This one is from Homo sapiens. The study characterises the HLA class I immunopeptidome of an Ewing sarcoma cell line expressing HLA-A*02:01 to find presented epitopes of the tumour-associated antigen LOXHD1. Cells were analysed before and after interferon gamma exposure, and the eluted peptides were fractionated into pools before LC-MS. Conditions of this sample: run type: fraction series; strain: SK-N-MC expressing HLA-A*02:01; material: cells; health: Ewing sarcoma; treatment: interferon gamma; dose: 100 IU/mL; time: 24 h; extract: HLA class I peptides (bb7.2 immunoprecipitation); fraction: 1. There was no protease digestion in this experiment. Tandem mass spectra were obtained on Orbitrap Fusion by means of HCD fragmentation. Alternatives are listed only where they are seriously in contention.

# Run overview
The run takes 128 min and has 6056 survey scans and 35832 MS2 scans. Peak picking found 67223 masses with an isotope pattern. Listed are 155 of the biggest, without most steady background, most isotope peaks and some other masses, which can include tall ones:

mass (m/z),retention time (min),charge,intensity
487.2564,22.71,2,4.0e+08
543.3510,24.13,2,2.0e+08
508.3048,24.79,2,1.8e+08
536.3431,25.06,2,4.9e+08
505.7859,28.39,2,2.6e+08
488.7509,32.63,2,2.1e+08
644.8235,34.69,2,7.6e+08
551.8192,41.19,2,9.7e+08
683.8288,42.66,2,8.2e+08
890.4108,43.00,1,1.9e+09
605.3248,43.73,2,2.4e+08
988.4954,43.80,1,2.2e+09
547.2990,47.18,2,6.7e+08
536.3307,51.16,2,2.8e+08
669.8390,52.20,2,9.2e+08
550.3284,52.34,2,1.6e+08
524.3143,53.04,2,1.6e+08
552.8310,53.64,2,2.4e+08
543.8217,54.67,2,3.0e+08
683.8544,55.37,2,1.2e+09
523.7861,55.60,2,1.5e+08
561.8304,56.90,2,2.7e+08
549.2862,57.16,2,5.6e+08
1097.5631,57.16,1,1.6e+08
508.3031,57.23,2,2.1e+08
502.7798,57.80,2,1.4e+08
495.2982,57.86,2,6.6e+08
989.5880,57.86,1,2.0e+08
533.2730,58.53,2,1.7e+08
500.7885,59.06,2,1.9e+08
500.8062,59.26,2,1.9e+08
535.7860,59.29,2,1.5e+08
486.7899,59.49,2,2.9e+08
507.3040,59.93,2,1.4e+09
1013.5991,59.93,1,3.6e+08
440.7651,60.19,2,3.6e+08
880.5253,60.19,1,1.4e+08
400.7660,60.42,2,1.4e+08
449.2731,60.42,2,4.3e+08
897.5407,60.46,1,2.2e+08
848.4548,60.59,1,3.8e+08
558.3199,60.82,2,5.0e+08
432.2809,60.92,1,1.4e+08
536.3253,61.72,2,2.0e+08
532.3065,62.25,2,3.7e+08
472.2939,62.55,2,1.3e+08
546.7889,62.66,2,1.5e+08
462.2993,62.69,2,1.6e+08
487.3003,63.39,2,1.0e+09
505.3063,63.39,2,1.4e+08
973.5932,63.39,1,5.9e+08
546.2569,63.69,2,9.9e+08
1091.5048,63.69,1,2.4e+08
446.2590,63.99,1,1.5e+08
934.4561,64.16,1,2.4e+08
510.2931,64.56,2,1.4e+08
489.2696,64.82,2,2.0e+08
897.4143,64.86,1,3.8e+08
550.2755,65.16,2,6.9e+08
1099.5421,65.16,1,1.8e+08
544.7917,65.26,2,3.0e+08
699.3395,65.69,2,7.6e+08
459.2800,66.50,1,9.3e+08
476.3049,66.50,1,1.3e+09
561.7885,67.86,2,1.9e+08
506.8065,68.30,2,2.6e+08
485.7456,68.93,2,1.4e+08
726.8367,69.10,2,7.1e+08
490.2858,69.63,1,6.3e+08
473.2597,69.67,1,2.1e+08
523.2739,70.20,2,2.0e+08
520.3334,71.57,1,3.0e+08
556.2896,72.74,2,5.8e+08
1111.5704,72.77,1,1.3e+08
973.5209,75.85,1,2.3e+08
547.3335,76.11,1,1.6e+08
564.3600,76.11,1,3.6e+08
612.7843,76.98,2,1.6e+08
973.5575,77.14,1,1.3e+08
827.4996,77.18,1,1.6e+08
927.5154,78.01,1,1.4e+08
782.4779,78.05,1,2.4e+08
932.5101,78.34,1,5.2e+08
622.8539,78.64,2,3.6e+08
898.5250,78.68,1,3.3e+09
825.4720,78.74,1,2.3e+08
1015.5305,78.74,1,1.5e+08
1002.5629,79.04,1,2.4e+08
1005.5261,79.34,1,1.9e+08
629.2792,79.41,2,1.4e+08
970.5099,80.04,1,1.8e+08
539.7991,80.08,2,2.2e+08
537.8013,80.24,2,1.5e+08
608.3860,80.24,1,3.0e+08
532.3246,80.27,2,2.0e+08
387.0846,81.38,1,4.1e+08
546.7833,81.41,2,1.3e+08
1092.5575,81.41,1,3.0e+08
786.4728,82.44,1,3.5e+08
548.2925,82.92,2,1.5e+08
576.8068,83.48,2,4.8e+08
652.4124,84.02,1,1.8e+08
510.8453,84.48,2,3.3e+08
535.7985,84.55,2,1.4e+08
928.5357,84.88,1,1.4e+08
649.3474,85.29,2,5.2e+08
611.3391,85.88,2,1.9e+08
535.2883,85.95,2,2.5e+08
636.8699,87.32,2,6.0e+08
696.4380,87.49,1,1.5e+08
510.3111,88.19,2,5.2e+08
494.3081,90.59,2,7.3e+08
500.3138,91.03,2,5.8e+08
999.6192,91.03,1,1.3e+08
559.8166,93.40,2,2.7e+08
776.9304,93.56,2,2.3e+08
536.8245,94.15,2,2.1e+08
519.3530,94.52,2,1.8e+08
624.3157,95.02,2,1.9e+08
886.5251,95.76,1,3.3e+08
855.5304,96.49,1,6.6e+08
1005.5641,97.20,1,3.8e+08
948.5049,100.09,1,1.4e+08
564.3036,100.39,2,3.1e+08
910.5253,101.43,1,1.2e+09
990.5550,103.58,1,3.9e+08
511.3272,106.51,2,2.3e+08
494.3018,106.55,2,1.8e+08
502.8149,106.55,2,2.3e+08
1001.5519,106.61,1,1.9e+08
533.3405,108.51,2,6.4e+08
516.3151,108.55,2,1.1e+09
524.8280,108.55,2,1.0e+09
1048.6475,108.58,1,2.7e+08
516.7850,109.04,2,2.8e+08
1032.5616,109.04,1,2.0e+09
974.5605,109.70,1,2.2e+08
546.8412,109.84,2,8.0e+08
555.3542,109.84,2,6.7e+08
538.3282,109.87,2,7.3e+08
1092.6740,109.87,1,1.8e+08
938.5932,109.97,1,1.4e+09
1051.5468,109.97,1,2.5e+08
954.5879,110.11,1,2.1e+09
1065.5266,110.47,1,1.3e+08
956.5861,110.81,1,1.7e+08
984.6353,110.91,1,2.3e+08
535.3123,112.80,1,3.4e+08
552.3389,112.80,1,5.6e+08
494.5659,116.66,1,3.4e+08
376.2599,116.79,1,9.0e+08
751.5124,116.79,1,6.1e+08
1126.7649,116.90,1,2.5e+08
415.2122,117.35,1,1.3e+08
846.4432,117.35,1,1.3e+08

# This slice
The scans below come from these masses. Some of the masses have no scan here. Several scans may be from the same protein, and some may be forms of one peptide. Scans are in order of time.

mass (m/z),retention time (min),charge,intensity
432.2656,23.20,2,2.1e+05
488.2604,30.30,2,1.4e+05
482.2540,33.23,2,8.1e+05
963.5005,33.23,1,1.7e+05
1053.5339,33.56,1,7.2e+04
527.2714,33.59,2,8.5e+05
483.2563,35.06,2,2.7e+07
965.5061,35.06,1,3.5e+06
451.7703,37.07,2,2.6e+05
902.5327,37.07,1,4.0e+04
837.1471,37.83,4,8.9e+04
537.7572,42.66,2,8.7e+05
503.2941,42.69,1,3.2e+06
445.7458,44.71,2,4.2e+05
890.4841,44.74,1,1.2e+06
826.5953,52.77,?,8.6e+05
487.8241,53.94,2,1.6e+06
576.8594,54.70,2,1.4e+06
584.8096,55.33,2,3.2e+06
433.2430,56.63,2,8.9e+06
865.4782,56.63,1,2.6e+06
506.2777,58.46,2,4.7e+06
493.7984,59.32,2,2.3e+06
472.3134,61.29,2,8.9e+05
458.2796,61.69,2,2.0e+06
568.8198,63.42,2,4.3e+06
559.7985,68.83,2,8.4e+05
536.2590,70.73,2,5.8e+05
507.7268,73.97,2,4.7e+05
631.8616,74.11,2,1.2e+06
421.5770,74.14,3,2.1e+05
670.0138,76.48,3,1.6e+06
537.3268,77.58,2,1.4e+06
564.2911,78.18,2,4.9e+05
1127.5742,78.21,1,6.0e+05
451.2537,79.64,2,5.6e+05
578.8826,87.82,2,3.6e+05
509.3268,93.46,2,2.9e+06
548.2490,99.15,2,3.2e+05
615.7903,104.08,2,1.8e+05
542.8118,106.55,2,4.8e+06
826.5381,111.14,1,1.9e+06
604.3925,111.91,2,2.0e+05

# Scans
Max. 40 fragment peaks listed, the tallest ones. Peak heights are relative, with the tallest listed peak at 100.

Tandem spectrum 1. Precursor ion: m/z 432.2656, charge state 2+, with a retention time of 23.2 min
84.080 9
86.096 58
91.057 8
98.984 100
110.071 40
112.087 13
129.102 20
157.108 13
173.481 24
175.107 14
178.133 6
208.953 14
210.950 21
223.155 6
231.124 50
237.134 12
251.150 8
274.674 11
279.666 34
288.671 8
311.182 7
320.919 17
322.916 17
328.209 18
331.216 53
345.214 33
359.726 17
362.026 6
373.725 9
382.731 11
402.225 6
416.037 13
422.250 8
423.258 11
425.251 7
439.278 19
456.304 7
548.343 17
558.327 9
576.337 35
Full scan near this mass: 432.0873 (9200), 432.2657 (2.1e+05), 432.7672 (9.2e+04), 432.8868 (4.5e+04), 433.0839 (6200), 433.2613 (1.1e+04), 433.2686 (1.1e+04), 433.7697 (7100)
Putative peptide: RPGKHLGV
Probability: 0.99
Close rivals: none
Source protein: Heterogeneous nuclear ribonucleoprotein R (HNRNPR, O43390)
Assigned peaks:
86.096 → imm L/I
110.071 → imm H
576.337 → b5
279.666 → b5-H2O^2+
345.214 → b6^2+
439.278 → b4
548.343 → a5
175.107 → y2
112.087 → imm R-NH3
237.134 → b2-NH3
423.258 → precursor-H2O^2+
373.725 → b7^2+
84.080 → imm K-NH3
558.327 → b5-H2O
288.671 → b5^2+
422.250 → b4-NH3
311.182 → b3
425.251 → y4

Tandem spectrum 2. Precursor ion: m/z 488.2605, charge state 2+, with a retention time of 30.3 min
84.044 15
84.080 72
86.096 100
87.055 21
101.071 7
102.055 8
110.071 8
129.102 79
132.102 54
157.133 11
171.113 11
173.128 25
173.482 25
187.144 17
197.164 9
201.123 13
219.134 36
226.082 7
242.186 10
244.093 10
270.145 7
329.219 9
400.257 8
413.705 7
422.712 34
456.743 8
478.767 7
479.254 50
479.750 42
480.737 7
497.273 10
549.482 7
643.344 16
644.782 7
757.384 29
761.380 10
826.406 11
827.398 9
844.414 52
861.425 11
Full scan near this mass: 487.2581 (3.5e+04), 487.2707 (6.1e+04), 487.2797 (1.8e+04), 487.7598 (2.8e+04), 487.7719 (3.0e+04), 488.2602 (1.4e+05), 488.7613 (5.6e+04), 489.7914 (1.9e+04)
Putative peptide: KISANENSL
Probability: 0.95
Close rivals: none
Source protein: LIM domain and actin-binding protein 1 (LIMA1, Q9UHB6)
Assigned peaks:
86.096 → imm L/I
84.080 → imm K-NH3
132.102 → y1
844.414 → b8
479.254 → precursor-H2O^2+
479.750 → precursor-NH3^2+
219.134 → y2
422.712 → b8^2+
757.384 → b7
87.055 → imm N
643.344 → b6
84.044 → imm E-H2O
201.123 → y2-H2O
826.406 → b8-H2O
497.273 → b5-NH3
242.186 → b2
244.093 → internal NE
329.219 → b3
400.257 → b4
102.055 → imm E
226.082 → internal NE-H2O
413.705 → b8-H2O^2+

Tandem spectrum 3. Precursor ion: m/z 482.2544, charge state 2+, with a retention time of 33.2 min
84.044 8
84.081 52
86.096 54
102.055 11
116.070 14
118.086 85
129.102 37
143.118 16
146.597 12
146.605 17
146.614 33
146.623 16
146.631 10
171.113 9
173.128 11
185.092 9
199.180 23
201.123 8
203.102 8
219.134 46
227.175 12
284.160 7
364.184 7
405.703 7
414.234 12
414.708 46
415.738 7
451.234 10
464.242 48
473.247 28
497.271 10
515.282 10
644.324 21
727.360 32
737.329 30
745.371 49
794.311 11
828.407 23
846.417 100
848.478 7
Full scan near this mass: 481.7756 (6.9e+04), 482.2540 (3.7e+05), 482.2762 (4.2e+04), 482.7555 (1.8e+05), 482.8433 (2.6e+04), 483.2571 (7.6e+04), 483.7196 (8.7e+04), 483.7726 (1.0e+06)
Putative peptide: KGLDTETTV
Probability: 0.95
Close rivals: none
Source protein: Serine/threonine-protein kinase WNK1 (WNK1, Q9H4A3)
Assigned peaks:
846.417 → b8
118.086 → y1
86.096 → imm L/I
84.081 → imm K-NH3
745.371 → b7
219.134 → y2
414.708 → b8-H2O^2+
727.360 → b7-H2O
473.247 → precursor-H2O^2+
828.407 → b8-H2O
644.324 → b6
143.118 → internal GL-CO
414.234 → b4
102.055 → imm E
515.282 → b5
497.271 → b5-H2O
185.092 → internal TT-H2O
171.113 → internal GL
201.123 → y2-H2O
203.102 → internal TT
84.044 → imm E-H2O
364.184 → b7-H2O^2+

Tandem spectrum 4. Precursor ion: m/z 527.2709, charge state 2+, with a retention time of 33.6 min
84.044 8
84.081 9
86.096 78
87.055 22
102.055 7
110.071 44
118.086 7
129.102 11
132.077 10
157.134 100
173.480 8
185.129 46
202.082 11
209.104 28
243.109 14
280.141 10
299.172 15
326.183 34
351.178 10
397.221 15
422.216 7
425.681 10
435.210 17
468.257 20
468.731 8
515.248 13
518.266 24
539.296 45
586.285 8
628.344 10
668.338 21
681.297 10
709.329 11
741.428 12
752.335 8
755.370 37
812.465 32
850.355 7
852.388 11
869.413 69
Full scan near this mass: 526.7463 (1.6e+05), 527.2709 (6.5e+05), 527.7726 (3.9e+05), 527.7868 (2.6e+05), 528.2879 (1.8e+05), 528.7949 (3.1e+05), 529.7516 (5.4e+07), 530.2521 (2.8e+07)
Putative peptide: ALNSEAAAHAV
Probability: 0.99
Close rivals: none
Source protein: Nuclear respiratory factor 1 (NRF1, Q16656)
Assigned peaks:
157.134 → a2
86.096 → imm L/I
869.413 → y9
185.129 → b2
539.296 → y6
110.071 → imm H
755.370 → y8
326.183 → y3
209.104 → internal AH
518.266 → precursor-H2O^2+
87.055 → imm N
668.338 → y7
468.257 → y5
435.210 → y9^2+
299.172 → b3
397.221 → y4
515.248 → b5
852.388 → y9-NH3
202.082 → internal NS
351.178 → internal AAAH
280.141 → internal AAH
586.285 → b6
84.044 → imm E-H2O
468.731 → b10^2+
118.086 → y1
102.055 → imm E

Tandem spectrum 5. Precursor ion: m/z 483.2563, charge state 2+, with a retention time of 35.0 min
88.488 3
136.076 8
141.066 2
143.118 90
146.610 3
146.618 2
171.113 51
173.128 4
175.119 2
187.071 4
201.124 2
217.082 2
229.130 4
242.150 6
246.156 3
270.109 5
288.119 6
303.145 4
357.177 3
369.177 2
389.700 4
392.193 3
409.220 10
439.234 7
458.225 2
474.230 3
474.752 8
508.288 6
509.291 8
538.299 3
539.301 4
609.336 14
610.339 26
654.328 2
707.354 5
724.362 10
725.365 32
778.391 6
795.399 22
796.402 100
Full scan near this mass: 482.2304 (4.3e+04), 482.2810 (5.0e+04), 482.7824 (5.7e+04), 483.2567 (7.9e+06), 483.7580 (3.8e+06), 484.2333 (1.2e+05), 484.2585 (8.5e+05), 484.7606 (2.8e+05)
Putative peptide: AVADTVYRA
Probability: 0.99
Close rivals: none
Source protein: Unconventional myosin-Ic (MYO1C, O00159)
Assigned peaks:
143.118 → a2
171.113 → b2
795.399 → y7
609.336 → y5
409.220 → y3
724.362 → y6
136.076 → imm Y
242.150 → b3
288.119 → internal ADT
508.288 → y4
270.109 → internal ADT-H2O
229.130 → y2-NH3
187.071 → internal AD
173.128 → internal TV-CO
246.156 → y2
357.177 → b4
392.193 → y3-NH3
458.225 → b5
217.082 → internal DT
201.124 → internal TV

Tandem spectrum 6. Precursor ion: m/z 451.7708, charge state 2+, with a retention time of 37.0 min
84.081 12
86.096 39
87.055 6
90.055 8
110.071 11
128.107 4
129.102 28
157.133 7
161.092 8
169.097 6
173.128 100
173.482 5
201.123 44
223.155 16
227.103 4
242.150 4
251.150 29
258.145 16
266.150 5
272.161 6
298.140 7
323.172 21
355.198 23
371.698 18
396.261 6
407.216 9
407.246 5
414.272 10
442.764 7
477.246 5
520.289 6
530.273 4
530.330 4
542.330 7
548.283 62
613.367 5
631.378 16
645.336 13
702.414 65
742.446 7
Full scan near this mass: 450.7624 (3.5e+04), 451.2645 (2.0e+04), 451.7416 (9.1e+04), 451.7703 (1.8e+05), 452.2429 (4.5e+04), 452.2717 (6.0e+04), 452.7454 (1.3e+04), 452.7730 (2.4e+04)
Putative peptide: SLATKIQAA
Probability: 0.99
Close rivals: none
Source protein: Unconventional myosin-Ic (MYO1C, O00159)
Assigned peaks:
173.128 → a2
702.414 → y7
201.123 → b2
86.096 → imm L/I
355.198 → b4-H2O
631.378 → y6
84.081 → imm K-NH3
414.272 → internal LATK
90.055 → y1
161.092 → y2
442.764 → precursor-H2O^2+
742.446 → b7
272.161 → b3
613.367 → y6-H2O
407.246 → b8^2+
530.330 → y5
242.150 → b5-H2O^2+
Likely interfering peptide: HLPEAPPAA (2+), giving b2 251.150, y3 258.145, b4 477.246, b5 548.283, b6 645.336

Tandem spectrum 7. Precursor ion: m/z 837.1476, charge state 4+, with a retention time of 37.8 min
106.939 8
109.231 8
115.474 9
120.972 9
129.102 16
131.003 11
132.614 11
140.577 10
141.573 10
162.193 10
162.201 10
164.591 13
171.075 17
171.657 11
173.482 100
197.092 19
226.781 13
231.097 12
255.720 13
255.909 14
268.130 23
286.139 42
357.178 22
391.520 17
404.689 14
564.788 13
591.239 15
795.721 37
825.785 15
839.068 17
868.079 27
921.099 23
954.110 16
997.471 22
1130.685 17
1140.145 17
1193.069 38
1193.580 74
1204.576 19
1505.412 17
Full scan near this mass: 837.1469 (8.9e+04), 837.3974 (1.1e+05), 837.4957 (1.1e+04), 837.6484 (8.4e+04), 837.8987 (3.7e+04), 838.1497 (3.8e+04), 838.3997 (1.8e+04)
Putative peptide: not identified

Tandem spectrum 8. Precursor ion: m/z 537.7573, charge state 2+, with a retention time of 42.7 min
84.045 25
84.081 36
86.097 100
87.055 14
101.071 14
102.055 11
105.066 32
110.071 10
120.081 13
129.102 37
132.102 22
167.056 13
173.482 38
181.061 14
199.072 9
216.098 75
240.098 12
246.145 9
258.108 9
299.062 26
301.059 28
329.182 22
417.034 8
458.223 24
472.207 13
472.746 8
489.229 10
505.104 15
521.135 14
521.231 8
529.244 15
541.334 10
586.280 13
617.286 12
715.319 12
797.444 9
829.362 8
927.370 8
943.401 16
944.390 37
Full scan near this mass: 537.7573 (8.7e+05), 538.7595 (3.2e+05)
Putative peptide: SQLEQENNL
Probability: 0.99
Close rivals: none
Source protein: TSC22 domain family protein 1 (TSC22D1, Q15714)
Assigned peaks:
86.097 → imm L/I
216.098 → b2
84.045 → imm E-H2O
458.223 → b4
329.182 → b3
132.102 → y1
943.401 → b8
529.244 → precursor-NH3^2+
101.071 → imm Q
87.055 → imm N
472.207 → y4-NH3
586.280 → b5
240.098 → internal EQ-H2O
715.319 → b6
617.286 → y5
102.055 → imm E
489.229 → y4
199.072 → b2-NH3
246.145 → y2
258.108 → internal EQ
829.362 → b7

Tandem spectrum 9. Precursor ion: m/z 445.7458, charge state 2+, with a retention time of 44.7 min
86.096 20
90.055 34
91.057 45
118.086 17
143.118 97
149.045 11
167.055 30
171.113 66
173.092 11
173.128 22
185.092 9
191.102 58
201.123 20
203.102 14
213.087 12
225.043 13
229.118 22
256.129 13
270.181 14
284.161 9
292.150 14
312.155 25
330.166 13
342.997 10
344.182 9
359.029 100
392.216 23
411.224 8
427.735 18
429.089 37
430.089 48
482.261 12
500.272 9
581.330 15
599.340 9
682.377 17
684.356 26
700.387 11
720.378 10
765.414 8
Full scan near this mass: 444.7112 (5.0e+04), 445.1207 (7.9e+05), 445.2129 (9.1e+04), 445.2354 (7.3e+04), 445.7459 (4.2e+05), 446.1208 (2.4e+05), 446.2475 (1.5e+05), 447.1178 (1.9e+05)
Putative peptide: AVVETVTTA
Probability: 0.99
Close rivals: none
Source protein: Methionine--tRNA ligase, cytoplasmic (MARS1, P56192)
Assigned peaks:
143.118 → a2
171.113 → b2
191.102 → y2
90.055 → y1
312.155 → internal VET-H2O
682.377 → b7-H2O
581.330 → b6-H2O
270.181 → b3
292.150 → y3
330.166 → internal VET
482.261 → b5-H2O
173.092 → y2-H2O
700.387 → b7
720.378 → y7
500.272 → b5
599.340 → b6

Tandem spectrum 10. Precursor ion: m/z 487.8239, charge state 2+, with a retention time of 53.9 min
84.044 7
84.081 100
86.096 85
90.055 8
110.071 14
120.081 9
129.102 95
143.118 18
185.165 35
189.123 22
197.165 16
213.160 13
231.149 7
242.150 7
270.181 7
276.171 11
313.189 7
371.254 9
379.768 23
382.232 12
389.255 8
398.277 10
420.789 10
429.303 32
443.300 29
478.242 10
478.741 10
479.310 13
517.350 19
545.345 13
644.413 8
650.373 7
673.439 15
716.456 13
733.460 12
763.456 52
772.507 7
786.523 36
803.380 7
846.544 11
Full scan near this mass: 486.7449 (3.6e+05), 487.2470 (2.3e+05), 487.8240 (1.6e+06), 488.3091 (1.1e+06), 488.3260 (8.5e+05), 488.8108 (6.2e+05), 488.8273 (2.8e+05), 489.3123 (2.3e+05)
Putative peptide: KIFKGVLVA
Probability: 0.99
Close rivals: none
Source protein: Protein CEBPZOS (CEBPZOS, A8MTT3)
Assigned peaks:
84.081 → imm K-NH3
86.096 → imm L/I
786.523 → b7
443.300 → b8^2+
189.123 → y2
517.350 → b4
673.439 → b6
479.310 → precursor-NH3^2+
733.460 → y7
846.544 → y8
398.277 → internal KGVL
120.081 → imm F
389.255 → b3
90.055 → y1
270.181 → internal GVL

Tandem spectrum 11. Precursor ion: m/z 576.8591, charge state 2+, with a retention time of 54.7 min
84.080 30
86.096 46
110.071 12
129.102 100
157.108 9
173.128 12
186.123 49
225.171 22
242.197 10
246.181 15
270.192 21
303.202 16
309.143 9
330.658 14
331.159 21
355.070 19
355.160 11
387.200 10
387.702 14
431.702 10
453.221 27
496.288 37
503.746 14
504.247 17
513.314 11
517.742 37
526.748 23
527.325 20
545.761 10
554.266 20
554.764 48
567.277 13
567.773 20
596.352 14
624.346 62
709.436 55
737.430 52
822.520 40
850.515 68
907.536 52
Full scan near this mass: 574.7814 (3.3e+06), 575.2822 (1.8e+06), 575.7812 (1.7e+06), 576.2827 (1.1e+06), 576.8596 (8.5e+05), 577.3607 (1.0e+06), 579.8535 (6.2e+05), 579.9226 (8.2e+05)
Putative peptide: RIPEQILGKV
Probability: 0.99
Close rivals: none
Source protein: Dual specificity mitogen-activated protein kinase kinase 1 (MAP2K1, Q02750)
Assigned peaks:
850.515 → b7
624.346 → b5
709.436 → a6
907.536 → b8
737.430 → b6
86.096 → imm L/I
822.520 → a7
496.288 → b4
84.080 → imm K-NH3
270.192 → b2
303.202 → y3
246.181 → y2
596.352 → a5
355.160 → internal PEQ
242.197 → a2

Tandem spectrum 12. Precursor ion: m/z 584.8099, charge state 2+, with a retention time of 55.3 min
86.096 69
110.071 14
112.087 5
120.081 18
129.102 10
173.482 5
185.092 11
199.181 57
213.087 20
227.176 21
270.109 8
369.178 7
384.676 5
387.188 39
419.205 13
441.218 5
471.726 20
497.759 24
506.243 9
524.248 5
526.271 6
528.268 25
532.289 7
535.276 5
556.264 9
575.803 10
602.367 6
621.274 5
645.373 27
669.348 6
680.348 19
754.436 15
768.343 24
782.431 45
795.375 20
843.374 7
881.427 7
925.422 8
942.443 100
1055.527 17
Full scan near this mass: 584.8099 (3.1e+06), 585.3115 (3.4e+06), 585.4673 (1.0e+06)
Putative peptide: LLFDRHPDGV
Probability: 0.99
Close rivals: none
Source protein: 17S U2 SnRNP complex component HTATSF1 (HTATSF1, O43719)
Assigned peaks:
942.443 → y8
86.096 → imm L/I
199.181 → a2
782.431 → b6
387.188 → y4
645.373 → b5
528.268 → y9^2+
497.759 → b8^2+
227.176 → b2
471.726 → y8^2+
795.375 → y7
213.087 → internal PD
680.348 → y6
120.081 → imm F
1055.527 → y9
754.436 → a6
110.071 → imm H
419.205 → internal FDR
185.092 → internal PD-CO
575.803 → precursor-H2O^2+
556.264 → internal FDRH
270.109 → internal PDG
925.422 → y8-NH3
369.178 → y4-H2O
532.289 → internal LFDR
526.271 → b9^2+
112.087 → imm R-NH3
524.248 → y5

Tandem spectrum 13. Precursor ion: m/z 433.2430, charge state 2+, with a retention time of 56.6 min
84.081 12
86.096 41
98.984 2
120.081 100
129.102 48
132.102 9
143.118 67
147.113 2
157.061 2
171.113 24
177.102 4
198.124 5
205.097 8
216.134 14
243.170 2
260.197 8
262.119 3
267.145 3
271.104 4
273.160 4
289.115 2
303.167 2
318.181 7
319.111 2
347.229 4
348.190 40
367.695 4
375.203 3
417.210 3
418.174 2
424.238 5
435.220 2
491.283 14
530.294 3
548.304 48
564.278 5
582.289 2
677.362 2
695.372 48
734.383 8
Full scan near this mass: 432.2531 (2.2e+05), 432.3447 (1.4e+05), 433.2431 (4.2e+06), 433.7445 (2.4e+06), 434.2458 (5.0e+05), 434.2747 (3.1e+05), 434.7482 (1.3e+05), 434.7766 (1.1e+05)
Putative peptide: GLFGGSSKI
Probability: 0.99
Close rivals: none
Source protein: Alpha-soluble NSF attachment protein (NAPA, P54920)
Assigned peaks:
120.081 → imm F
143.118 → a2
695.372 → y7
548.304 → y6
86.096 → imm L/I
348.190 → y7^2+
171.113 → b2
491.283 → y5
216.134 → internal SK
84.081 → imm K-NH3
132.102 → y1
260.197 → y2
205.097 → internal FG
734.383 → b8
318.181 → b3
424.238 → precursor-H2O^2+
198.124 → internal SK-H2O
347.229 → y3
177.102 → internal FG-CO
367.695 → b8^2+
262.119 → internal FGG
375.203 → b4
530.294 → y6-H2O
243.170 → y2-NH3
677.362 → y7-H2O
289.115 → internal GGSS
303.167 → internal SSK

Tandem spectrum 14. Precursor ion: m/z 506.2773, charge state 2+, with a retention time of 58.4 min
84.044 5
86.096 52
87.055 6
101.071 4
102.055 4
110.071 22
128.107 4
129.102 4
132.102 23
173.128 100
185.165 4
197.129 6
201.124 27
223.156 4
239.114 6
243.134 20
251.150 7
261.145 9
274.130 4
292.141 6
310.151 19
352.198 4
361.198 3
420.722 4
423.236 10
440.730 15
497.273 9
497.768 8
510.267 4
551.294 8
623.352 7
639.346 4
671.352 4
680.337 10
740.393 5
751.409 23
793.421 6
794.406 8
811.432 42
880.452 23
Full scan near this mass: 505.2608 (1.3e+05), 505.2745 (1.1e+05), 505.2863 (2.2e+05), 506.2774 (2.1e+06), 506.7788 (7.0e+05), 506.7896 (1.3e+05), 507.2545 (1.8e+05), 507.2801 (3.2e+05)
Putative peptide: SLATHLQEL
Probability: 0.99
Close rivals: none
Source protein: Bargin (BARGIN, Q6ZT62) (or a close relative)
Assigned peaks:
173.128 → a2
86.096 → imm L/I
811.432 → y7
201.124 → b2
751.409 → b7
880.452 → b8
132.102 → y1
110.071 → imm H
243.134 → y2-H2O
310.151 → internal ATH
440.730 → b8^2+
423.236 → internal LATH
497.273 → precursor-H2O^2+
261.145 → y2
497.768 → precursor-NH3^2+
794.406 → y7-NH3
251.150 → internal HL
623.352 → b6
793.421 → y7-H2O
292.141 → internal ATH-H2O
239.114 → internal TH
84.044 → imm E-H2O
740.393 → y6
510.267 → b5
223.156 → internal HL-CO
101.071 → imm Q
102.055 → imm E
639.346 → y5
352.198 → internal THL

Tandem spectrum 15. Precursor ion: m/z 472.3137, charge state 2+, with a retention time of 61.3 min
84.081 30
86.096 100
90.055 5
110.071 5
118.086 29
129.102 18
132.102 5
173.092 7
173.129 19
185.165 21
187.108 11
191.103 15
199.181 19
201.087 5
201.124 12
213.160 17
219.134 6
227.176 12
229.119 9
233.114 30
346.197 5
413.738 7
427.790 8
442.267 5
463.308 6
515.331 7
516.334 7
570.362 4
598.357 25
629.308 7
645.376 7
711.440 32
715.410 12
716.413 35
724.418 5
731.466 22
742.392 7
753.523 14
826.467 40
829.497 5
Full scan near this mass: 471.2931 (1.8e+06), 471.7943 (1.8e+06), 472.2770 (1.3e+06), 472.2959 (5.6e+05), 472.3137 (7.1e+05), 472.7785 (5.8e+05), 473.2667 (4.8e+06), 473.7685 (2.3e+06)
Putative peptide: VILKSVLTA
Probability: 0.90
Close rivals: none
Source protein: Man(5)GlcNAc(2)-PP-dolichol translocation protein RFT1 (RFT1, Q96AA3)
Assigned peaks:
86.096 → imm L/I
84.081 → imm K-NH3
731.466 → y7
185.165 → a2
213.160 → b2
191.103 → y2
753.523 → b7
427.790 → b8^2+
173.092 → y2-H2O
463.308 → precursor-H2O^2+
90.055 → y1

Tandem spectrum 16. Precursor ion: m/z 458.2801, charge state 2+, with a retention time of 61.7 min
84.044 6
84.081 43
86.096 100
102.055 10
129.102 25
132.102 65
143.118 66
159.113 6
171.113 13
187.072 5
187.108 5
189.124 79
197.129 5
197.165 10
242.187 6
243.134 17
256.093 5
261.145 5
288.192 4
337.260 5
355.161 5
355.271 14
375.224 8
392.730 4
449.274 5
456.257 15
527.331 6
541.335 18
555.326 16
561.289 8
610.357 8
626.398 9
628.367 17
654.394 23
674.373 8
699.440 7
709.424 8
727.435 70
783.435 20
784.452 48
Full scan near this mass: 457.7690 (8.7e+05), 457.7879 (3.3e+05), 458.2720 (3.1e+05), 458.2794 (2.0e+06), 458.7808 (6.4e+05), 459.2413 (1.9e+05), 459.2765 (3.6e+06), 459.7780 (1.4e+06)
Putative peptide: KLLGESVGI
Probability: 0.99
Close rivals: none
Source protein: Transmembrane protein 101 (TMEM101, Q96IK0)
Assigned peaks:
86.096 → imm L/I
189.124 → y2
727.435 → b7
132.102 → y1
784.452 → b8
84.081 → imm K-NH3
541.335 → b5
628.367 → b6
355.271 → b3
171.113 → y2-H2O
102.055 → imm E
375.224 → y4
561.289 → y6
674.373 → y7
610.357 → b6-H2O
709.424 → b7-H2O
699.440 → a7
84.044 → imm E-H2O
159.113 → internal SV-CO
242.187 → b2
187.108 → internal SV
337.260 → b3-H2O
449.274 → precursor-H2O^2+
187.072 → internal GE
392.730 → b8^2+
288.192 → y3

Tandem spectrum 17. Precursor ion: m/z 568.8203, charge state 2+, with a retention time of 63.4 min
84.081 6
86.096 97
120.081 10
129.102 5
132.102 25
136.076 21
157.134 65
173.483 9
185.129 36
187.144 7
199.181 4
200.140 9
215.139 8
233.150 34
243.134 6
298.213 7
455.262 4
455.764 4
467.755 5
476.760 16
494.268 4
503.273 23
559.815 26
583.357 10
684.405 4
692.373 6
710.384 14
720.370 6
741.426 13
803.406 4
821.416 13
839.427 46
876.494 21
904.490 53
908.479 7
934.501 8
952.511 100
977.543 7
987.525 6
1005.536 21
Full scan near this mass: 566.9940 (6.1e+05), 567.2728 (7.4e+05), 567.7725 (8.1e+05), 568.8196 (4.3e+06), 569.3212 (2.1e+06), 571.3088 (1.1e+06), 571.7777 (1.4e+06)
Putative peptide: ALLERTGYTL
Probability: 0.99
Close rivals: none
Source protein: Heterogeneous nuclear ribonucleoprotein R (HNRNPR, O43390) (or a close relative)
Assigned peaks:
952.511 → y8
86.096 → imm L/I
157.134 → a2
904.490 → b8
839.427 → y7
185.129 → b2
233.150 → y2
559.815 → precursor-H2O^2+
132.102 → y1
503.273 → b9^2+
876.494 → a8
136.076 → imm Y
1005.536 → b9
476.760 → y8^2+
710.384 → y6
821.416 → y7-H2O
741.426 → b7
583.357 → b5
934.501 → y8-H2O
215.139 → y2-H2O
298.213 → b3
977.543 → a9
692.373 → y6-H2O
987.525 → b9-H2O
243.134 → internal LE
467.755 → y8-H2O^2+
494.268 → b9-H2O^2+
684.405 → b6

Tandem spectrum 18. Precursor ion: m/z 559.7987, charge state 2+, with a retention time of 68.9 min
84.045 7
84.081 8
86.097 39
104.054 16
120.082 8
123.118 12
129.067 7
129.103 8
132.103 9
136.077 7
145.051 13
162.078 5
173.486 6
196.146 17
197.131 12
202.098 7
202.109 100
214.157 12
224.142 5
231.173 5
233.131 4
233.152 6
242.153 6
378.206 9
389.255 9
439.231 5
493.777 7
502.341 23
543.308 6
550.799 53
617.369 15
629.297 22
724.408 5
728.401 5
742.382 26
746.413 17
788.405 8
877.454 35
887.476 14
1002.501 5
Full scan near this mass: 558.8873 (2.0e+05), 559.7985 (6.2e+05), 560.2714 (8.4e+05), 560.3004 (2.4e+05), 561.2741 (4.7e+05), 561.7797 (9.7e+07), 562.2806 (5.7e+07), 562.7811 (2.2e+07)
Putative peptide: QIMEDLRTL
Probability: 0.99
Close rivals: none
Source protein: Sin3 histone deacetylase corepressor complex component SDS3 (SUDS3, Q9H7L9)
Assigned peaks:
550.799 → precursor-H2O^2+
86.097 → imm L/I
877.454 → y7
502.341 → y4
746.413 → y6
104.054 → imm M
617.369 → y5
214.157 → a2
389.255 → y3
132.103 → y1
84.045 → imm E-H2O
242.153 → b2
233.152 → y2
439.231 → y7^2+
224.142 → b2-H2O
728.401 → y6-H2O

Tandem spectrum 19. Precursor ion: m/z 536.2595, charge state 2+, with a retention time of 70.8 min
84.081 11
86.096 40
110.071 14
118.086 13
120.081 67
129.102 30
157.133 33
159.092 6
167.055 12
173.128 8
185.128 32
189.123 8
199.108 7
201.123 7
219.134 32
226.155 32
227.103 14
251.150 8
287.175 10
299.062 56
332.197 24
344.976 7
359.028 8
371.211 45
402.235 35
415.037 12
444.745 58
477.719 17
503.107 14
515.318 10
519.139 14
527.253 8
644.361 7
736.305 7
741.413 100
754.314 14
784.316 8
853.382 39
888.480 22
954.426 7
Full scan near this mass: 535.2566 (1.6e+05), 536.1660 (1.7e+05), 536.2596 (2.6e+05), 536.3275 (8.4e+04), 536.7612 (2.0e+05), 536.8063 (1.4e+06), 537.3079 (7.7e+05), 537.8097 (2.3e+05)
Putative peptide: HLDDSWVTV
Probability: 0.99
Close rivals: none
Source protein: Nucleoporin NUP35 (NUP35, Q8NFH5)
Assigned peaks:
86.096 → imm L/I
853.382 → b7
219.134 → y2
477.719 → b8^2+
110.071 → imm H
754.314 → b6
118.086 → y1
527.253 → precursor-H2O^2+
251.150 → b2
201.123 → y2-H2O
954.426 → b8
736.305 → b6-H2O
159.092 → imm W

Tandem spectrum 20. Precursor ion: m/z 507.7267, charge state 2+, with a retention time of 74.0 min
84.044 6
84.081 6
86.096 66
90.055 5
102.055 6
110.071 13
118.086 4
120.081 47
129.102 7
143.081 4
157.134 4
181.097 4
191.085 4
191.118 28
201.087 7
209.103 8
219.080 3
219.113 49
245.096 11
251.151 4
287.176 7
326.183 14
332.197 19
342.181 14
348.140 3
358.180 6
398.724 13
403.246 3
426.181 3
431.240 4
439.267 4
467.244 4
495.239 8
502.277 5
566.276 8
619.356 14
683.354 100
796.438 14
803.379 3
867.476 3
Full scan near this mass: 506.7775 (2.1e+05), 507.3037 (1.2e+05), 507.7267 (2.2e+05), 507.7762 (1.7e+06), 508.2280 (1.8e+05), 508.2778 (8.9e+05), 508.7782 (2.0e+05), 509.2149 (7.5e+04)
Putative peptide: SMSTFIEEA
Probability: 0.80
Close rivals: none
Source protein: Centromere protein Q (CENPQ, Q7L2Z9), if the peptide is right
Assigned peaks:
86.096 → imm L/I
120.081 → imm F
201.087 → y2-H2O
84.044 → imm E-H2O
102.055 → imm E
90.055 → y1
191.085 → a2
348.140 → y3
219.080 → b2
Likely interfering peptide: FAIPM[Oxidation]IHAV (2+), giving y1 118.086, b2 219.113, y3 326.183, b3 332.197, y4 439.267, y6 683.354, y7 796.438, y8 867.476

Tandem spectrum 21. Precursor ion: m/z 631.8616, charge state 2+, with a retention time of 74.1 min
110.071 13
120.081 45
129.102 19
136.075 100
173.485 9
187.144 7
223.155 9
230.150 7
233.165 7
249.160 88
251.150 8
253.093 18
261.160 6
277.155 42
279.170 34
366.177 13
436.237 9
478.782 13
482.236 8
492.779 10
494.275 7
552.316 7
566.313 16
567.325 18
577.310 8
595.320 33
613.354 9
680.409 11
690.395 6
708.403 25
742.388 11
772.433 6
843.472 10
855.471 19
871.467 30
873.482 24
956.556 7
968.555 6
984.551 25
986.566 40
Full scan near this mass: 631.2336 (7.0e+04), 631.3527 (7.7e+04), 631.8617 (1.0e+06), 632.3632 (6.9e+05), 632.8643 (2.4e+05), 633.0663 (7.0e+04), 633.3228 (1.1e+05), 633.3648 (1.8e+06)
Putative peptide: YLLTKDHIFL
Probability: 0.99
Close rivals: none
Source protein: D-glucuronyl C5-epimerase (GLCE, O94923)
Assigned peaks:
136.075 → imm Y
249.160 → a2
120.081 → imm F
277.155 → b2
986.566 → y8
279.170 → y2
871.467 → b7
984.551 → b8
873.482 → y7
855.471 → y7-H2O
253.093 → internal DH
566.313 → b9^2+
366.177 → internal DHI
110.071 → imm H
843.472 → a7
492.779 → b8^2+
223.155 → internal HI-CO
436.237 → b7^2+
251.150 → internal HI
482.236 → internal TKDH
956.556 → a8
494.275 → internal KDHI
230.150 → internal TK
968.555 → y8-H2O
261.160 → y2-H2O
772.433 → y6

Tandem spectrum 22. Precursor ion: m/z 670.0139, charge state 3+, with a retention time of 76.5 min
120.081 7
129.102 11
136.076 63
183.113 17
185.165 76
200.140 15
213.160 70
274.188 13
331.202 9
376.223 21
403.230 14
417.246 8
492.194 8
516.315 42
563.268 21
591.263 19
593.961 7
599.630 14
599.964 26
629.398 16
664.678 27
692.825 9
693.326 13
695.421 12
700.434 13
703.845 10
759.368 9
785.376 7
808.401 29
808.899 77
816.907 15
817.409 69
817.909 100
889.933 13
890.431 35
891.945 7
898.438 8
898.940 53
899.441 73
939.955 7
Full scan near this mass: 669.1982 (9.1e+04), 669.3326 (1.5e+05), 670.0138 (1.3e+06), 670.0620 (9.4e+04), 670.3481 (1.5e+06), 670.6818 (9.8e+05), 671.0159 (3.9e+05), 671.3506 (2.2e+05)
Putative peptide: no reliable match

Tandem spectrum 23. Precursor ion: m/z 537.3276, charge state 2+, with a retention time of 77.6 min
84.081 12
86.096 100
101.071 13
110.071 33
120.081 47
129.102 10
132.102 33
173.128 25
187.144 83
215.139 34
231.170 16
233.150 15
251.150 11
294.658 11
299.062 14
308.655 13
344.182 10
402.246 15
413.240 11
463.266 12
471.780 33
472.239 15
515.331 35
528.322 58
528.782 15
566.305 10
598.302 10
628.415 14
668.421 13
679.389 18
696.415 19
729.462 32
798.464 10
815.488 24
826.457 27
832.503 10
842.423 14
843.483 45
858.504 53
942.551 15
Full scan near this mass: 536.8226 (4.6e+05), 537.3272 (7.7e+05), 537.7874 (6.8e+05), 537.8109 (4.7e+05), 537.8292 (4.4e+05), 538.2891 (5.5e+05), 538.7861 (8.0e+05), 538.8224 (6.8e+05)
Putative peptide: QLQRGLFVI
Probability: 0.99
Close rivals: none
Source protein: Sin3 histone deacetylase corepressor complex component SDS3 (SUDS3, Q9H7L9)
Assigned peaks:
86.096 → imm L/I
528.322 → precursor-H2O^2+
120.081 → imm F
843.483 → b7
132.102 → y1
471.780 → b8^2+
826.457 → b7-NH3
815.488 → a7
696.415 → b6
679.389 → b6-NH3
231.170 → y2
942.551 → b8
668.421 → a6
101.071 → a1
463.266 → b8-NH3^2+
413.240 → b7-H2O^2+
832.503 → y7
566.305 → b5-NH3
Likely interfering peptide: TLETIINRL (2+), giving b2 215.139, b3 344.182, y3 402.246, y4 515.331, y5 628.415, y6 729.462, y7 858.504

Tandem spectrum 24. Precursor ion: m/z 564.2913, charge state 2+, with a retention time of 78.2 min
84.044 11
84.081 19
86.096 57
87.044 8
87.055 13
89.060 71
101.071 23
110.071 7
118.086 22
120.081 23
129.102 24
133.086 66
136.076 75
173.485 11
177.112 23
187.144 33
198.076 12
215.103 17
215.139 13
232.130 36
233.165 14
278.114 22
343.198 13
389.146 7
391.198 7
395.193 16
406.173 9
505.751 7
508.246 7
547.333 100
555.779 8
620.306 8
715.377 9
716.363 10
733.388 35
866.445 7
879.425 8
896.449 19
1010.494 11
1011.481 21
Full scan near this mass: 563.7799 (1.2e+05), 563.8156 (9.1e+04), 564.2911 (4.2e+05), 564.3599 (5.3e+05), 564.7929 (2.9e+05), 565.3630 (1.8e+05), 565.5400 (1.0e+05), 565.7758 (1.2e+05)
Putative peptide: TLQYNIYNV
Probability: 0.99
Close rivals: none
Source protein: Translocon-associated protein subunit beta (SSR2, P43308)
Assigned peaks:
136.076 → imm Y
86.096 → imm L/I
232.130 → y2
733.388 → b6
187.144 → a2
101.071 → imm Q
278.114 → internal YN
118.086 → y1
896.449 → b7
215.103 → y2-NH3
395.193 → y3
87.055 → imm N
215.139 → b2
343.198 → b3
1010.494 → b8
84.044 → imm Q-NH3
716.363 → b6-NH3
406.173 → internal QYN
715.377 → b6-H2O
620.306 → b5
879.425 → b7-NH3
555.779 → precursor-NH3^2+
391.198 → internal YNI

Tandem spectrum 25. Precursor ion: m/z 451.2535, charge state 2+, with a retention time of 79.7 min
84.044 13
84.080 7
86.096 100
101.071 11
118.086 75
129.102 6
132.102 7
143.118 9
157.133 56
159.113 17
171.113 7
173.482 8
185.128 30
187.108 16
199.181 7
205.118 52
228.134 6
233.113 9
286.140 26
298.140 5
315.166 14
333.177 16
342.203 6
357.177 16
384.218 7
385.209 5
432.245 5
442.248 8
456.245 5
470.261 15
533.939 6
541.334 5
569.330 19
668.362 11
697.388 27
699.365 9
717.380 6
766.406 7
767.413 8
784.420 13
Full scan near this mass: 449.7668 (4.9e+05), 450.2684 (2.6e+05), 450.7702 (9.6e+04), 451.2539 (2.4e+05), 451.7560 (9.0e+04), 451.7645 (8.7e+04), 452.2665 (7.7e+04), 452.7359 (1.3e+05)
Putative peptide: ALGDLVQSV
Probability: 0.99
Close rivals: none
Source protein: Probable proton-coupled zinc antiporter SLC30A4 (SLC30A4, O14863)
Assigned peaks:
86.096 → imm L/I
118.086 → y1
157.133 → a2
205.118 → y2
185.128 → b2
697.388 → b7
286.140 → internal LGD
569.330 → b6
187.108 → y2-H2O
357.177 → b4
333.177 → y3
470.261 → b5
315.166 → y3-H2O
84.044 → imm Q-NH3
784.420 → b8
101.071 → imm Q
143.118 → internal LG-CO
699.365 → y7-H2O
442.248 → precursor-H2O^2+
766.406 → b8-H2O
171.113 → internal LG
228.134 → internal VQ
717.380 → y7
541.334 → a6
456.245 → internal DLVQ
432.245 → y4
385.209 → internal GDLV

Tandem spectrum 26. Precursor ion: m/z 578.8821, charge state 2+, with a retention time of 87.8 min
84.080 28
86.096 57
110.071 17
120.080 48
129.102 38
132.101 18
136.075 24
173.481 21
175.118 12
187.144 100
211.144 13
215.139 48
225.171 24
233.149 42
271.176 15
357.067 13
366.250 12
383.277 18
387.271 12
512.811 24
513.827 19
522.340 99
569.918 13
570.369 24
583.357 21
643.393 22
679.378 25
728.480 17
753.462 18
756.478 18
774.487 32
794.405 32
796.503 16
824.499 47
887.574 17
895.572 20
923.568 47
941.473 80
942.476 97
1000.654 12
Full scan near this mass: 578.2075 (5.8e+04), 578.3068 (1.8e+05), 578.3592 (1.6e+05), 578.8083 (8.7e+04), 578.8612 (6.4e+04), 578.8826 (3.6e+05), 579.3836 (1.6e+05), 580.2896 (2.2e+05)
Putative peptide: no confident match

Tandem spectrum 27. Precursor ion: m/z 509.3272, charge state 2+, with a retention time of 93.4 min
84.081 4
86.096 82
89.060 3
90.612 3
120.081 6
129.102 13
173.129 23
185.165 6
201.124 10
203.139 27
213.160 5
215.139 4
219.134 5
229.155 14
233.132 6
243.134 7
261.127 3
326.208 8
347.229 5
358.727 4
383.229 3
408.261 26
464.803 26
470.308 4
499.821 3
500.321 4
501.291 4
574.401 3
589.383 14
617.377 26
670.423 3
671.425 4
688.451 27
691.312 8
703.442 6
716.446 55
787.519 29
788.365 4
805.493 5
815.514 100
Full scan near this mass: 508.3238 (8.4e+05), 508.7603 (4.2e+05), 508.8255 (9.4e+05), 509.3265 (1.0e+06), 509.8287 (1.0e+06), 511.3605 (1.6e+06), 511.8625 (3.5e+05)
Putative peptide: RLLSFVVLA
Probability: 0.95
Close rivals: none
Source protein: Translocon-associated protein subunit beta (SSR2, P43308)
Assigned peaks:
815.514 → b7
86.096 → imm L/I
716.446 → b6
787.519 → a7
688.451 → a6
203.139 → y2
408.261 → b7^2+
617.377 → b5
464.803 → b8^2+
173.129 → internal LS-CO
589.383 → a5
201.124 → internal LS
120.081 → imm F
185.165 → internal VL-CO
213.160 → internal VL
500.321 → precursor-H2O^2+
470.308 → b4
358.727 → b6^2+

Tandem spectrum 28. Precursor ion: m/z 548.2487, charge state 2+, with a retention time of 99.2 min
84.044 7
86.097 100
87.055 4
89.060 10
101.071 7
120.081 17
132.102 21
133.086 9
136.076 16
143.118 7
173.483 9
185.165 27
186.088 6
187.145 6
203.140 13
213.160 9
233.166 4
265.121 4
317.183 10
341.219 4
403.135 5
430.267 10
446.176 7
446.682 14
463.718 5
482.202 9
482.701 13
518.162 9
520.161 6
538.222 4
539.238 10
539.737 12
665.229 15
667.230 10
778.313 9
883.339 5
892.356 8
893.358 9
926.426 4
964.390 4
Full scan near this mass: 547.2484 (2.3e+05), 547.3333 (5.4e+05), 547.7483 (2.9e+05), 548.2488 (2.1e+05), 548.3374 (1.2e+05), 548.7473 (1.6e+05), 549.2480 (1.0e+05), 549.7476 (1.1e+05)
Putative peptide: unassigned

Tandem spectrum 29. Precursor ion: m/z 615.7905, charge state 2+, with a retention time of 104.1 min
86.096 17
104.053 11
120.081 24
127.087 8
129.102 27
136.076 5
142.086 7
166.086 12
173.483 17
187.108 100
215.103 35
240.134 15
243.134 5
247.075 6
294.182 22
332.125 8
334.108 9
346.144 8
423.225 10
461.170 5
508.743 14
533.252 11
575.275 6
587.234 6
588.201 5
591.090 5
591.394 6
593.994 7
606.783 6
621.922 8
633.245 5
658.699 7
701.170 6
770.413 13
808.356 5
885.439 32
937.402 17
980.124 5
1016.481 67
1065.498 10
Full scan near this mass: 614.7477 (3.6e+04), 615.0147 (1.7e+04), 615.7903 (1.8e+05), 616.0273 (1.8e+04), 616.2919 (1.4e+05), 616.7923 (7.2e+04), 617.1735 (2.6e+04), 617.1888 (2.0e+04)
Putative peptide: DVMDSFLEKF
Probability: 0.99
Close rivals: none
Source protein: Tetratricopeptide repeat protein 4 (TTC4, O95801)
Assigned peaks:
187.108 → a2
1016.481 → y8
215.103 → b2
885.439 → y7
120.081 → imm F
294.182 → y2
937.402 → b8
86.096 → imm L/I
508.743 → y8^2+
770.413 → y6
166.086 → y1
104.053 → imm M
533.252 → b9^2+
1065.498 → b9
423.225 → y3
334.108 → internal MDS
346.144 → b3
247.075 → internal MD
606.783 → precursor-H2O^2+
808.356 → b7
461.170 → b4
243.134 → internal LE

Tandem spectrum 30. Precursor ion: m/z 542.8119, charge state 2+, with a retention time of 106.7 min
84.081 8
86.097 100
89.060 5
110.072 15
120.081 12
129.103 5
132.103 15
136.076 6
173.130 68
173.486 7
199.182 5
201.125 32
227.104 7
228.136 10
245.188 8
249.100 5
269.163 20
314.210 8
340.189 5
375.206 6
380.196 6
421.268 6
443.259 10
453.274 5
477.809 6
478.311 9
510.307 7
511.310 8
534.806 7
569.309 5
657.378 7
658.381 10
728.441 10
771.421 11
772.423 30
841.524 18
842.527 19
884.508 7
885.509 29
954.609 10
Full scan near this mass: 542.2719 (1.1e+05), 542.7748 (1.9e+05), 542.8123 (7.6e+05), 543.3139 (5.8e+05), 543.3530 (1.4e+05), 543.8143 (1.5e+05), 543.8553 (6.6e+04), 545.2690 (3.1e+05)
Putative peptide: SLLNFLQHL
Probability: 0.99
Close rivals: none
Source protein: General transcription factor IIH subunit 4 (GTF2H4, Q92759)
Assigned peaks:
86.097 → imm L/I
173.130 → a2
201.125 → b2
269.163 → y2
110.072 → imm H
132.103 → y1
120.081 → imm F
771.421 → y6
228.136 → internal LN
314.210 → b3
657.378 → y5
884.508 → y7
510.307 → y4
380.196 → y3-NH3
375.206 → internal LNF

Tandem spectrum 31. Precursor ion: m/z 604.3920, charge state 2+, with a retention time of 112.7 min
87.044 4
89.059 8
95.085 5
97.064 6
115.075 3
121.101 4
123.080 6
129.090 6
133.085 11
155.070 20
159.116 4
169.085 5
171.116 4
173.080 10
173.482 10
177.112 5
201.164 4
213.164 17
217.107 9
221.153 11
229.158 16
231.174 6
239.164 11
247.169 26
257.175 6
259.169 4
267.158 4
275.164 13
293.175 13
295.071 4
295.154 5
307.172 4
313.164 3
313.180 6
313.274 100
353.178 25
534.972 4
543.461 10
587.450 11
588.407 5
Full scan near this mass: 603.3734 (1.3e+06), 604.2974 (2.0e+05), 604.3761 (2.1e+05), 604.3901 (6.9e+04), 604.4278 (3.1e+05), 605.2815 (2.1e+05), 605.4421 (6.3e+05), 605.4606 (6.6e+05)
Putative peptide: no confident match

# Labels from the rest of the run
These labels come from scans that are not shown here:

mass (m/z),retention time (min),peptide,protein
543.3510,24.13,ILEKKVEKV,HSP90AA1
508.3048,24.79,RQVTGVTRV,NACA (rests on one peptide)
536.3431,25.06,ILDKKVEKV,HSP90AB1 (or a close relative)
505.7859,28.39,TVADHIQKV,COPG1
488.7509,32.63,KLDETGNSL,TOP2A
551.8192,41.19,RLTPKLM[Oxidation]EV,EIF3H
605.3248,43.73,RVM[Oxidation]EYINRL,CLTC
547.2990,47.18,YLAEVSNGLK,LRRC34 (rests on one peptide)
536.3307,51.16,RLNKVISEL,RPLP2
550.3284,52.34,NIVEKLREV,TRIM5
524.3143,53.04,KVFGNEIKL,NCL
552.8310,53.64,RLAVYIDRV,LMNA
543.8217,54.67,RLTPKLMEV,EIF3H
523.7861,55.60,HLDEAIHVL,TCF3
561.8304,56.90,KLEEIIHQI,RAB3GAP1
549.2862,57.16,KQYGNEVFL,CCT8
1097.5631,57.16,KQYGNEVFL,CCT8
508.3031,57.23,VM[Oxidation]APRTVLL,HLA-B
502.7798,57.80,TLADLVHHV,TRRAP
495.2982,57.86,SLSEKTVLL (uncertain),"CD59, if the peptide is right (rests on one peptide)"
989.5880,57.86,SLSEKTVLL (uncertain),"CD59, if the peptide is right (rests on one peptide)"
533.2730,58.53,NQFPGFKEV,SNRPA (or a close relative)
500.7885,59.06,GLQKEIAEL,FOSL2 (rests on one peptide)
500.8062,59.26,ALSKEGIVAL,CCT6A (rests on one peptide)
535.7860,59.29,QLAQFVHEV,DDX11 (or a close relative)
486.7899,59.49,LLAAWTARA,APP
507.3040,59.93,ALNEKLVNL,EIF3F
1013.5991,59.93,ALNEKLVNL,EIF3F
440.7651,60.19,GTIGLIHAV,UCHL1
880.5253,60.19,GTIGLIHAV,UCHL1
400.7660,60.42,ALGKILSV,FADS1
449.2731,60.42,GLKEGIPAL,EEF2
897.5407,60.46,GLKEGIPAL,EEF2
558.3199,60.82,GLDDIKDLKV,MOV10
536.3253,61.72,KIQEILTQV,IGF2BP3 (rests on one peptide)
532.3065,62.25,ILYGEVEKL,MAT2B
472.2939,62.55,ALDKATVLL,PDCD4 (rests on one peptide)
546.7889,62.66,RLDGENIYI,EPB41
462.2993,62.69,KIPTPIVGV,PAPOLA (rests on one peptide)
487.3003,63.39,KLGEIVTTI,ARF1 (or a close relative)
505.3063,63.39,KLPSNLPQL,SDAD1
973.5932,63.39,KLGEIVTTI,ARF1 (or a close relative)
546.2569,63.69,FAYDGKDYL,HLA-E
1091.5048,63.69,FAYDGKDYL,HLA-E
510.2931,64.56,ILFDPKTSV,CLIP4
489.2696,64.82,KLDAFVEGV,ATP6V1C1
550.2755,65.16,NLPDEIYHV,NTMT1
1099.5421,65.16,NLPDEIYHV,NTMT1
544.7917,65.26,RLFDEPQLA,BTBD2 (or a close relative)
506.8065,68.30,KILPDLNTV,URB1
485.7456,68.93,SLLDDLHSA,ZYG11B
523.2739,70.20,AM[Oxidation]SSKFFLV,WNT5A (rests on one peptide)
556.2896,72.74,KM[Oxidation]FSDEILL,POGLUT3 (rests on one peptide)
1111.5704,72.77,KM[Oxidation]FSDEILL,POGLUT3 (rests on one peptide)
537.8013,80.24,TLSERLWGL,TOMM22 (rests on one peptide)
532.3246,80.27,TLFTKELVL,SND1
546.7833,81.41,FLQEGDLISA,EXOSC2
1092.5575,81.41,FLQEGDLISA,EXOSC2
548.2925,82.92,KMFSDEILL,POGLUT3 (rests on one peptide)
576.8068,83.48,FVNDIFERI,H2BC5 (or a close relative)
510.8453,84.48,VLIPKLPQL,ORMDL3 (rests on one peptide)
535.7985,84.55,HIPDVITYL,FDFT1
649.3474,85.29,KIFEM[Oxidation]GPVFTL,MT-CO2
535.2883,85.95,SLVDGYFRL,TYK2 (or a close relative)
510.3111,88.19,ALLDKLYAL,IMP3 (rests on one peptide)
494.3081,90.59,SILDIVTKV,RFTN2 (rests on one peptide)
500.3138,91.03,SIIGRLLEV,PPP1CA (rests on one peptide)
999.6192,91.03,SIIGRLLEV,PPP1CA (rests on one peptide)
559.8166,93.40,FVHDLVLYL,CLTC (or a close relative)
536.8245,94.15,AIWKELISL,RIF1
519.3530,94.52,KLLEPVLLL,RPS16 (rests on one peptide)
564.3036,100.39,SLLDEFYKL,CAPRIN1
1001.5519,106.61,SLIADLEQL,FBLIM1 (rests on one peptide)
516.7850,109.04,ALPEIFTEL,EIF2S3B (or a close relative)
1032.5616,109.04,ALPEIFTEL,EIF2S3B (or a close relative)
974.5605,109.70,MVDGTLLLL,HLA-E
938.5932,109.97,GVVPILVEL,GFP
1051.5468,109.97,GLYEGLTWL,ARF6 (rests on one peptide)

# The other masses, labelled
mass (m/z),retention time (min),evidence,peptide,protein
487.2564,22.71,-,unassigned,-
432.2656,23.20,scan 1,RPGKHLGV,HNRNPR
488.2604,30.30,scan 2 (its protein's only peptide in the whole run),KISANENSL,LIMA1 (rests on one peptide)
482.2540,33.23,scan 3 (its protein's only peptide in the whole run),KGLDTETTV,WNK1 (rests on one peptide)
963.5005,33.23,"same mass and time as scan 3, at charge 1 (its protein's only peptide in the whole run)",KGLDTETTV,WNK1 (rests on one peptide)
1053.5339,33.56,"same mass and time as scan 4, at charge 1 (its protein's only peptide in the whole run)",ALNSEAAAHAV,NRF1 (rests on one peptide)
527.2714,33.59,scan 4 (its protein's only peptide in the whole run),ALNSEAAAHAV,NRF1 (rests on one peptide)
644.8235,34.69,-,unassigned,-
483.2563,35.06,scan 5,AVADTVYRA,MYO1C
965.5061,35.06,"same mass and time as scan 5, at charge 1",AVADTVYRA,MYO1C
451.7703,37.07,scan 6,SLATKIQAA,MYO1C
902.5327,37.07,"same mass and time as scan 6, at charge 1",SLATKIQAA,MYO1C
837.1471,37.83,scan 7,unassigned,-
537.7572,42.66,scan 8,SQLEQENNL,TSC22D1
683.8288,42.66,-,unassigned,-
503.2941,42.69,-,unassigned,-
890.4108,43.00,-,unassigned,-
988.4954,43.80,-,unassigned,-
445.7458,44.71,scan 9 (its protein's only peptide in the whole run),AVVETVTTA,MARS1 (rests on one peptide)
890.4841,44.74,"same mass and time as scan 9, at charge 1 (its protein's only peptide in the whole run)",AVVETVTTA,MARS1 (rests on one peptide)
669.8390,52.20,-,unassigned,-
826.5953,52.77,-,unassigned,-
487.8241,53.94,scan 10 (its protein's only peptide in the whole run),KIFKGVLVA,CEBPZOS (rests on one peptide)
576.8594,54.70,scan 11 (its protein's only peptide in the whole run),RIPEQILGKV,MAP2K1 (rests on one peptide)
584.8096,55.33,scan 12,LLFDRHPDGV,HTATSF1
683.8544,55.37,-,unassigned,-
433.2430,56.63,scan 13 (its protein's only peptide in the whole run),GLFGGSSKI,NAPA (rests on one peptide)
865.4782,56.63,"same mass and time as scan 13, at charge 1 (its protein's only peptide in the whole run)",GLFGGSSKI,NAPA (rests on one peptide)
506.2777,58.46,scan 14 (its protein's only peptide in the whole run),SLATHLQEL,BARGIN (or a close relative) (rests on one peptide)
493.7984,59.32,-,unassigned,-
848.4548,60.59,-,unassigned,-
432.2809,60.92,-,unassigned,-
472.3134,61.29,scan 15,VILKSVLTA,RFT1
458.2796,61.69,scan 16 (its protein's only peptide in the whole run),KLLGESVGI,TMEM101 (rests on one peptide)
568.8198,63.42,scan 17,ALLERTGYTL,HNRNPR (or a close relative)
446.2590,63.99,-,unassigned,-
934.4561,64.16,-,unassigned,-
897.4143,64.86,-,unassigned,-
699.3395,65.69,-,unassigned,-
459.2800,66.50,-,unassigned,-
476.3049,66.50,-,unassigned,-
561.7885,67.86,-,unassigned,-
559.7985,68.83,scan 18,QIMEDLRTL,SUDS3
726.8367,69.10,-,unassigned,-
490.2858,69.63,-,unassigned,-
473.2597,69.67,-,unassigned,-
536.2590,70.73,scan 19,HLDDSWVTV,NUP35
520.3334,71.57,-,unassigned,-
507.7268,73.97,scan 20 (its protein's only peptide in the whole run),SMSTFIEEA (uncertain),"CENPQ, if the peptide is right (rests on one peptide)"
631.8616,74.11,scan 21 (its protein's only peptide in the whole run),YLLTKDHIFL,GLCE (rests on one peptide)
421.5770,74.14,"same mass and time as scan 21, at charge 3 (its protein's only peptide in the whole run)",YLLTKDHIFL,GLCE (rests on one peptide)
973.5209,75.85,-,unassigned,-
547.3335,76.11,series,"likely an ethoxylated polymer, one of a series 44.026 Da apart in neutral mass",-
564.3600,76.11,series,"likely an ethoxylated polymer, one of a series 44.026 Da apart in neutral mass",-
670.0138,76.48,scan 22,unassigned,-
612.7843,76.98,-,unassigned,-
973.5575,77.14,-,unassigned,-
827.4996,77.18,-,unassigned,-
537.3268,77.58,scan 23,QLQRGLFVI,SUDS3
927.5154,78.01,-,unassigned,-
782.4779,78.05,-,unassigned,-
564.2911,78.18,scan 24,TLQYNIYNV,SSR2
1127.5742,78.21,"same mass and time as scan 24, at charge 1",TLQYNIYNV,SSR2
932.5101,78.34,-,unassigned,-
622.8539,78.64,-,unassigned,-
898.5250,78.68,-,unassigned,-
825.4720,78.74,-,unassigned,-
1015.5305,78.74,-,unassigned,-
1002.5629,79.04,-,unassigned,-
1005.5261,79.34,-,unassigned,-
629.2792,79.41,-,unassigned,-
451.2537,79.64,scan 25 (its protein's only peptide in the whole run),ALGDLVQSV,SLC30A4 (rests on one peptide)
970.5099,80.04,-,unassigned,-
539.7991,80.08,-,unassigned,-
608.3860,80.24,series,"likely an ethoxylated polymer, one of a series 44.026 Da apart in neutral mass",-
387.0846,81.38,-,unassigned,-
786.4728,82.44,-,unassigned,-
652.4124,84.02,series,"likely an ethoxylated polymer, one of a series 44.026 Da apart in neutral mass",-
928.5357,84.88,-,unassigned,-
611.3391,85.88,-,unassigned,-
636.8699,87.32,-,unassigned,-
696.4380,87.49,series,"likely an ethoxylated polymer, one of a series 44.026 Da apart in neutral mass",-
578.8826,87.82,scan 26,unassigned,-
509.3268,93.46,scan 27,RLLSFVVLA,SSR2
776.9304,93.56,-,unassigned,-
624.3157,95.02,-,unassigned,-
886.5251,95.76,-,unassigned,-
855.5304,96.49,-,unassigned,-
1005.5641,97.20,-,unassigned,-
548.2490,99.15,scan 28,unassigned,-
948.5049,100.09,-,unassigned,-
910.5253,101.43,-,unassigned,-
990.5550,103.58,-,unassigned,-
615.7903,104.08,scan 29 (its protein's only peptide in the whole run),DVMDSFLEKF,TTC4 (rests on one peptide)
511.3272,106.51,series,"likely an ethoxylated polymer, one of a series 44.026 Da apart in neutral mass",-
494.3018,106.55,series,"likely an ethoxylated polymer, one of a series 44.026 Da apart in neutral mass",-
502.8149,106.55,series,"likely an ethoxylated polymer, one of a series 44.026 Da apart in neutral mass",-
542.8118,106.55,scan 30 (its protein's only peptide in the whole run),SLLNFLQHL,GTF2H4 (rests on one peptide)
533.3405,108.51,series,"likely an ethoxylated polymer, one of a series 44.026 Da apart in neutral mass",-
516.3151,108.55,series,"likely an ethoxylated polymer, one of a series 44.026 Da apart in neutral mass",-
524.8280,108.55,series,"likely an ethoxylated polymer, one of a series 44.026 Da apart in neutral mass",-
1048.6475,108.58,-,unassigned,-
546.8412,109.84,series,"likely an ethoxylated polymer, one of a series 44.026 Da apart in neutral mass",-
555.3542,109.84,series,"likely an ethoxylated polymer, one of a series 44.026 Da apart in neutral mass",-
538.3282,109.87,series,"likely an ethoxylated polymer, one of a series 44.026 Da apart in neutral mass",-
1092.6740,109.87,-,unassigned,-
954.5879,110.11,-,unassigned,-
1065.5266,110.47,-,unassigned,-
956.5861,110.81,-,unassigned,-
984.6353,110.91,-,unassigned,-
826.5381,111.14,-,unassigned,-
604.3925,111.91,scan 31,unassigned,-
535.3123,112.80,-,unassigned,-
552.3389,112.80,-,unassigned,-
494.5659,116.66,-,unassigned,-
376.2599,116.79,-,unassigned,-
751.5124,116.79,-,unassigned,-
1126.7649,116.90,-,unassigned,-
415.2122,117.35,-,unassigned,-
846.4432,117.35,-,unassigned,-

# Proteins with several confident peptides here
- Scans 1 and 17: 2 peptides of Heterogeneous nuclear ribonucleoprotein R (HNRNPR, O43390). These scans cover residues 129-138 and 232-239 of its 633 residues. 1 of the peptides could also come from a close relative.
- Scans 5 and 6: 2 peptides of Unconventional myosin-Ic (MYO1C, O00159). These scans cover residues 118-126 and 736-744 of its 1063 residues.
- Scans 18 and 23: 2 peptides of Sin3 histone deacetylase corepressor complex component SDS3 (SUDS3, Q9H7L9). These scans cover residues 215-223 and 314-322 of its 328 residues.
- Scans 24 and 27: 2 peptides of Translocon-associated protein subunit beta (SSR2, P43308). These scans cover residues 2-10 and 41-49 of its 183 residues.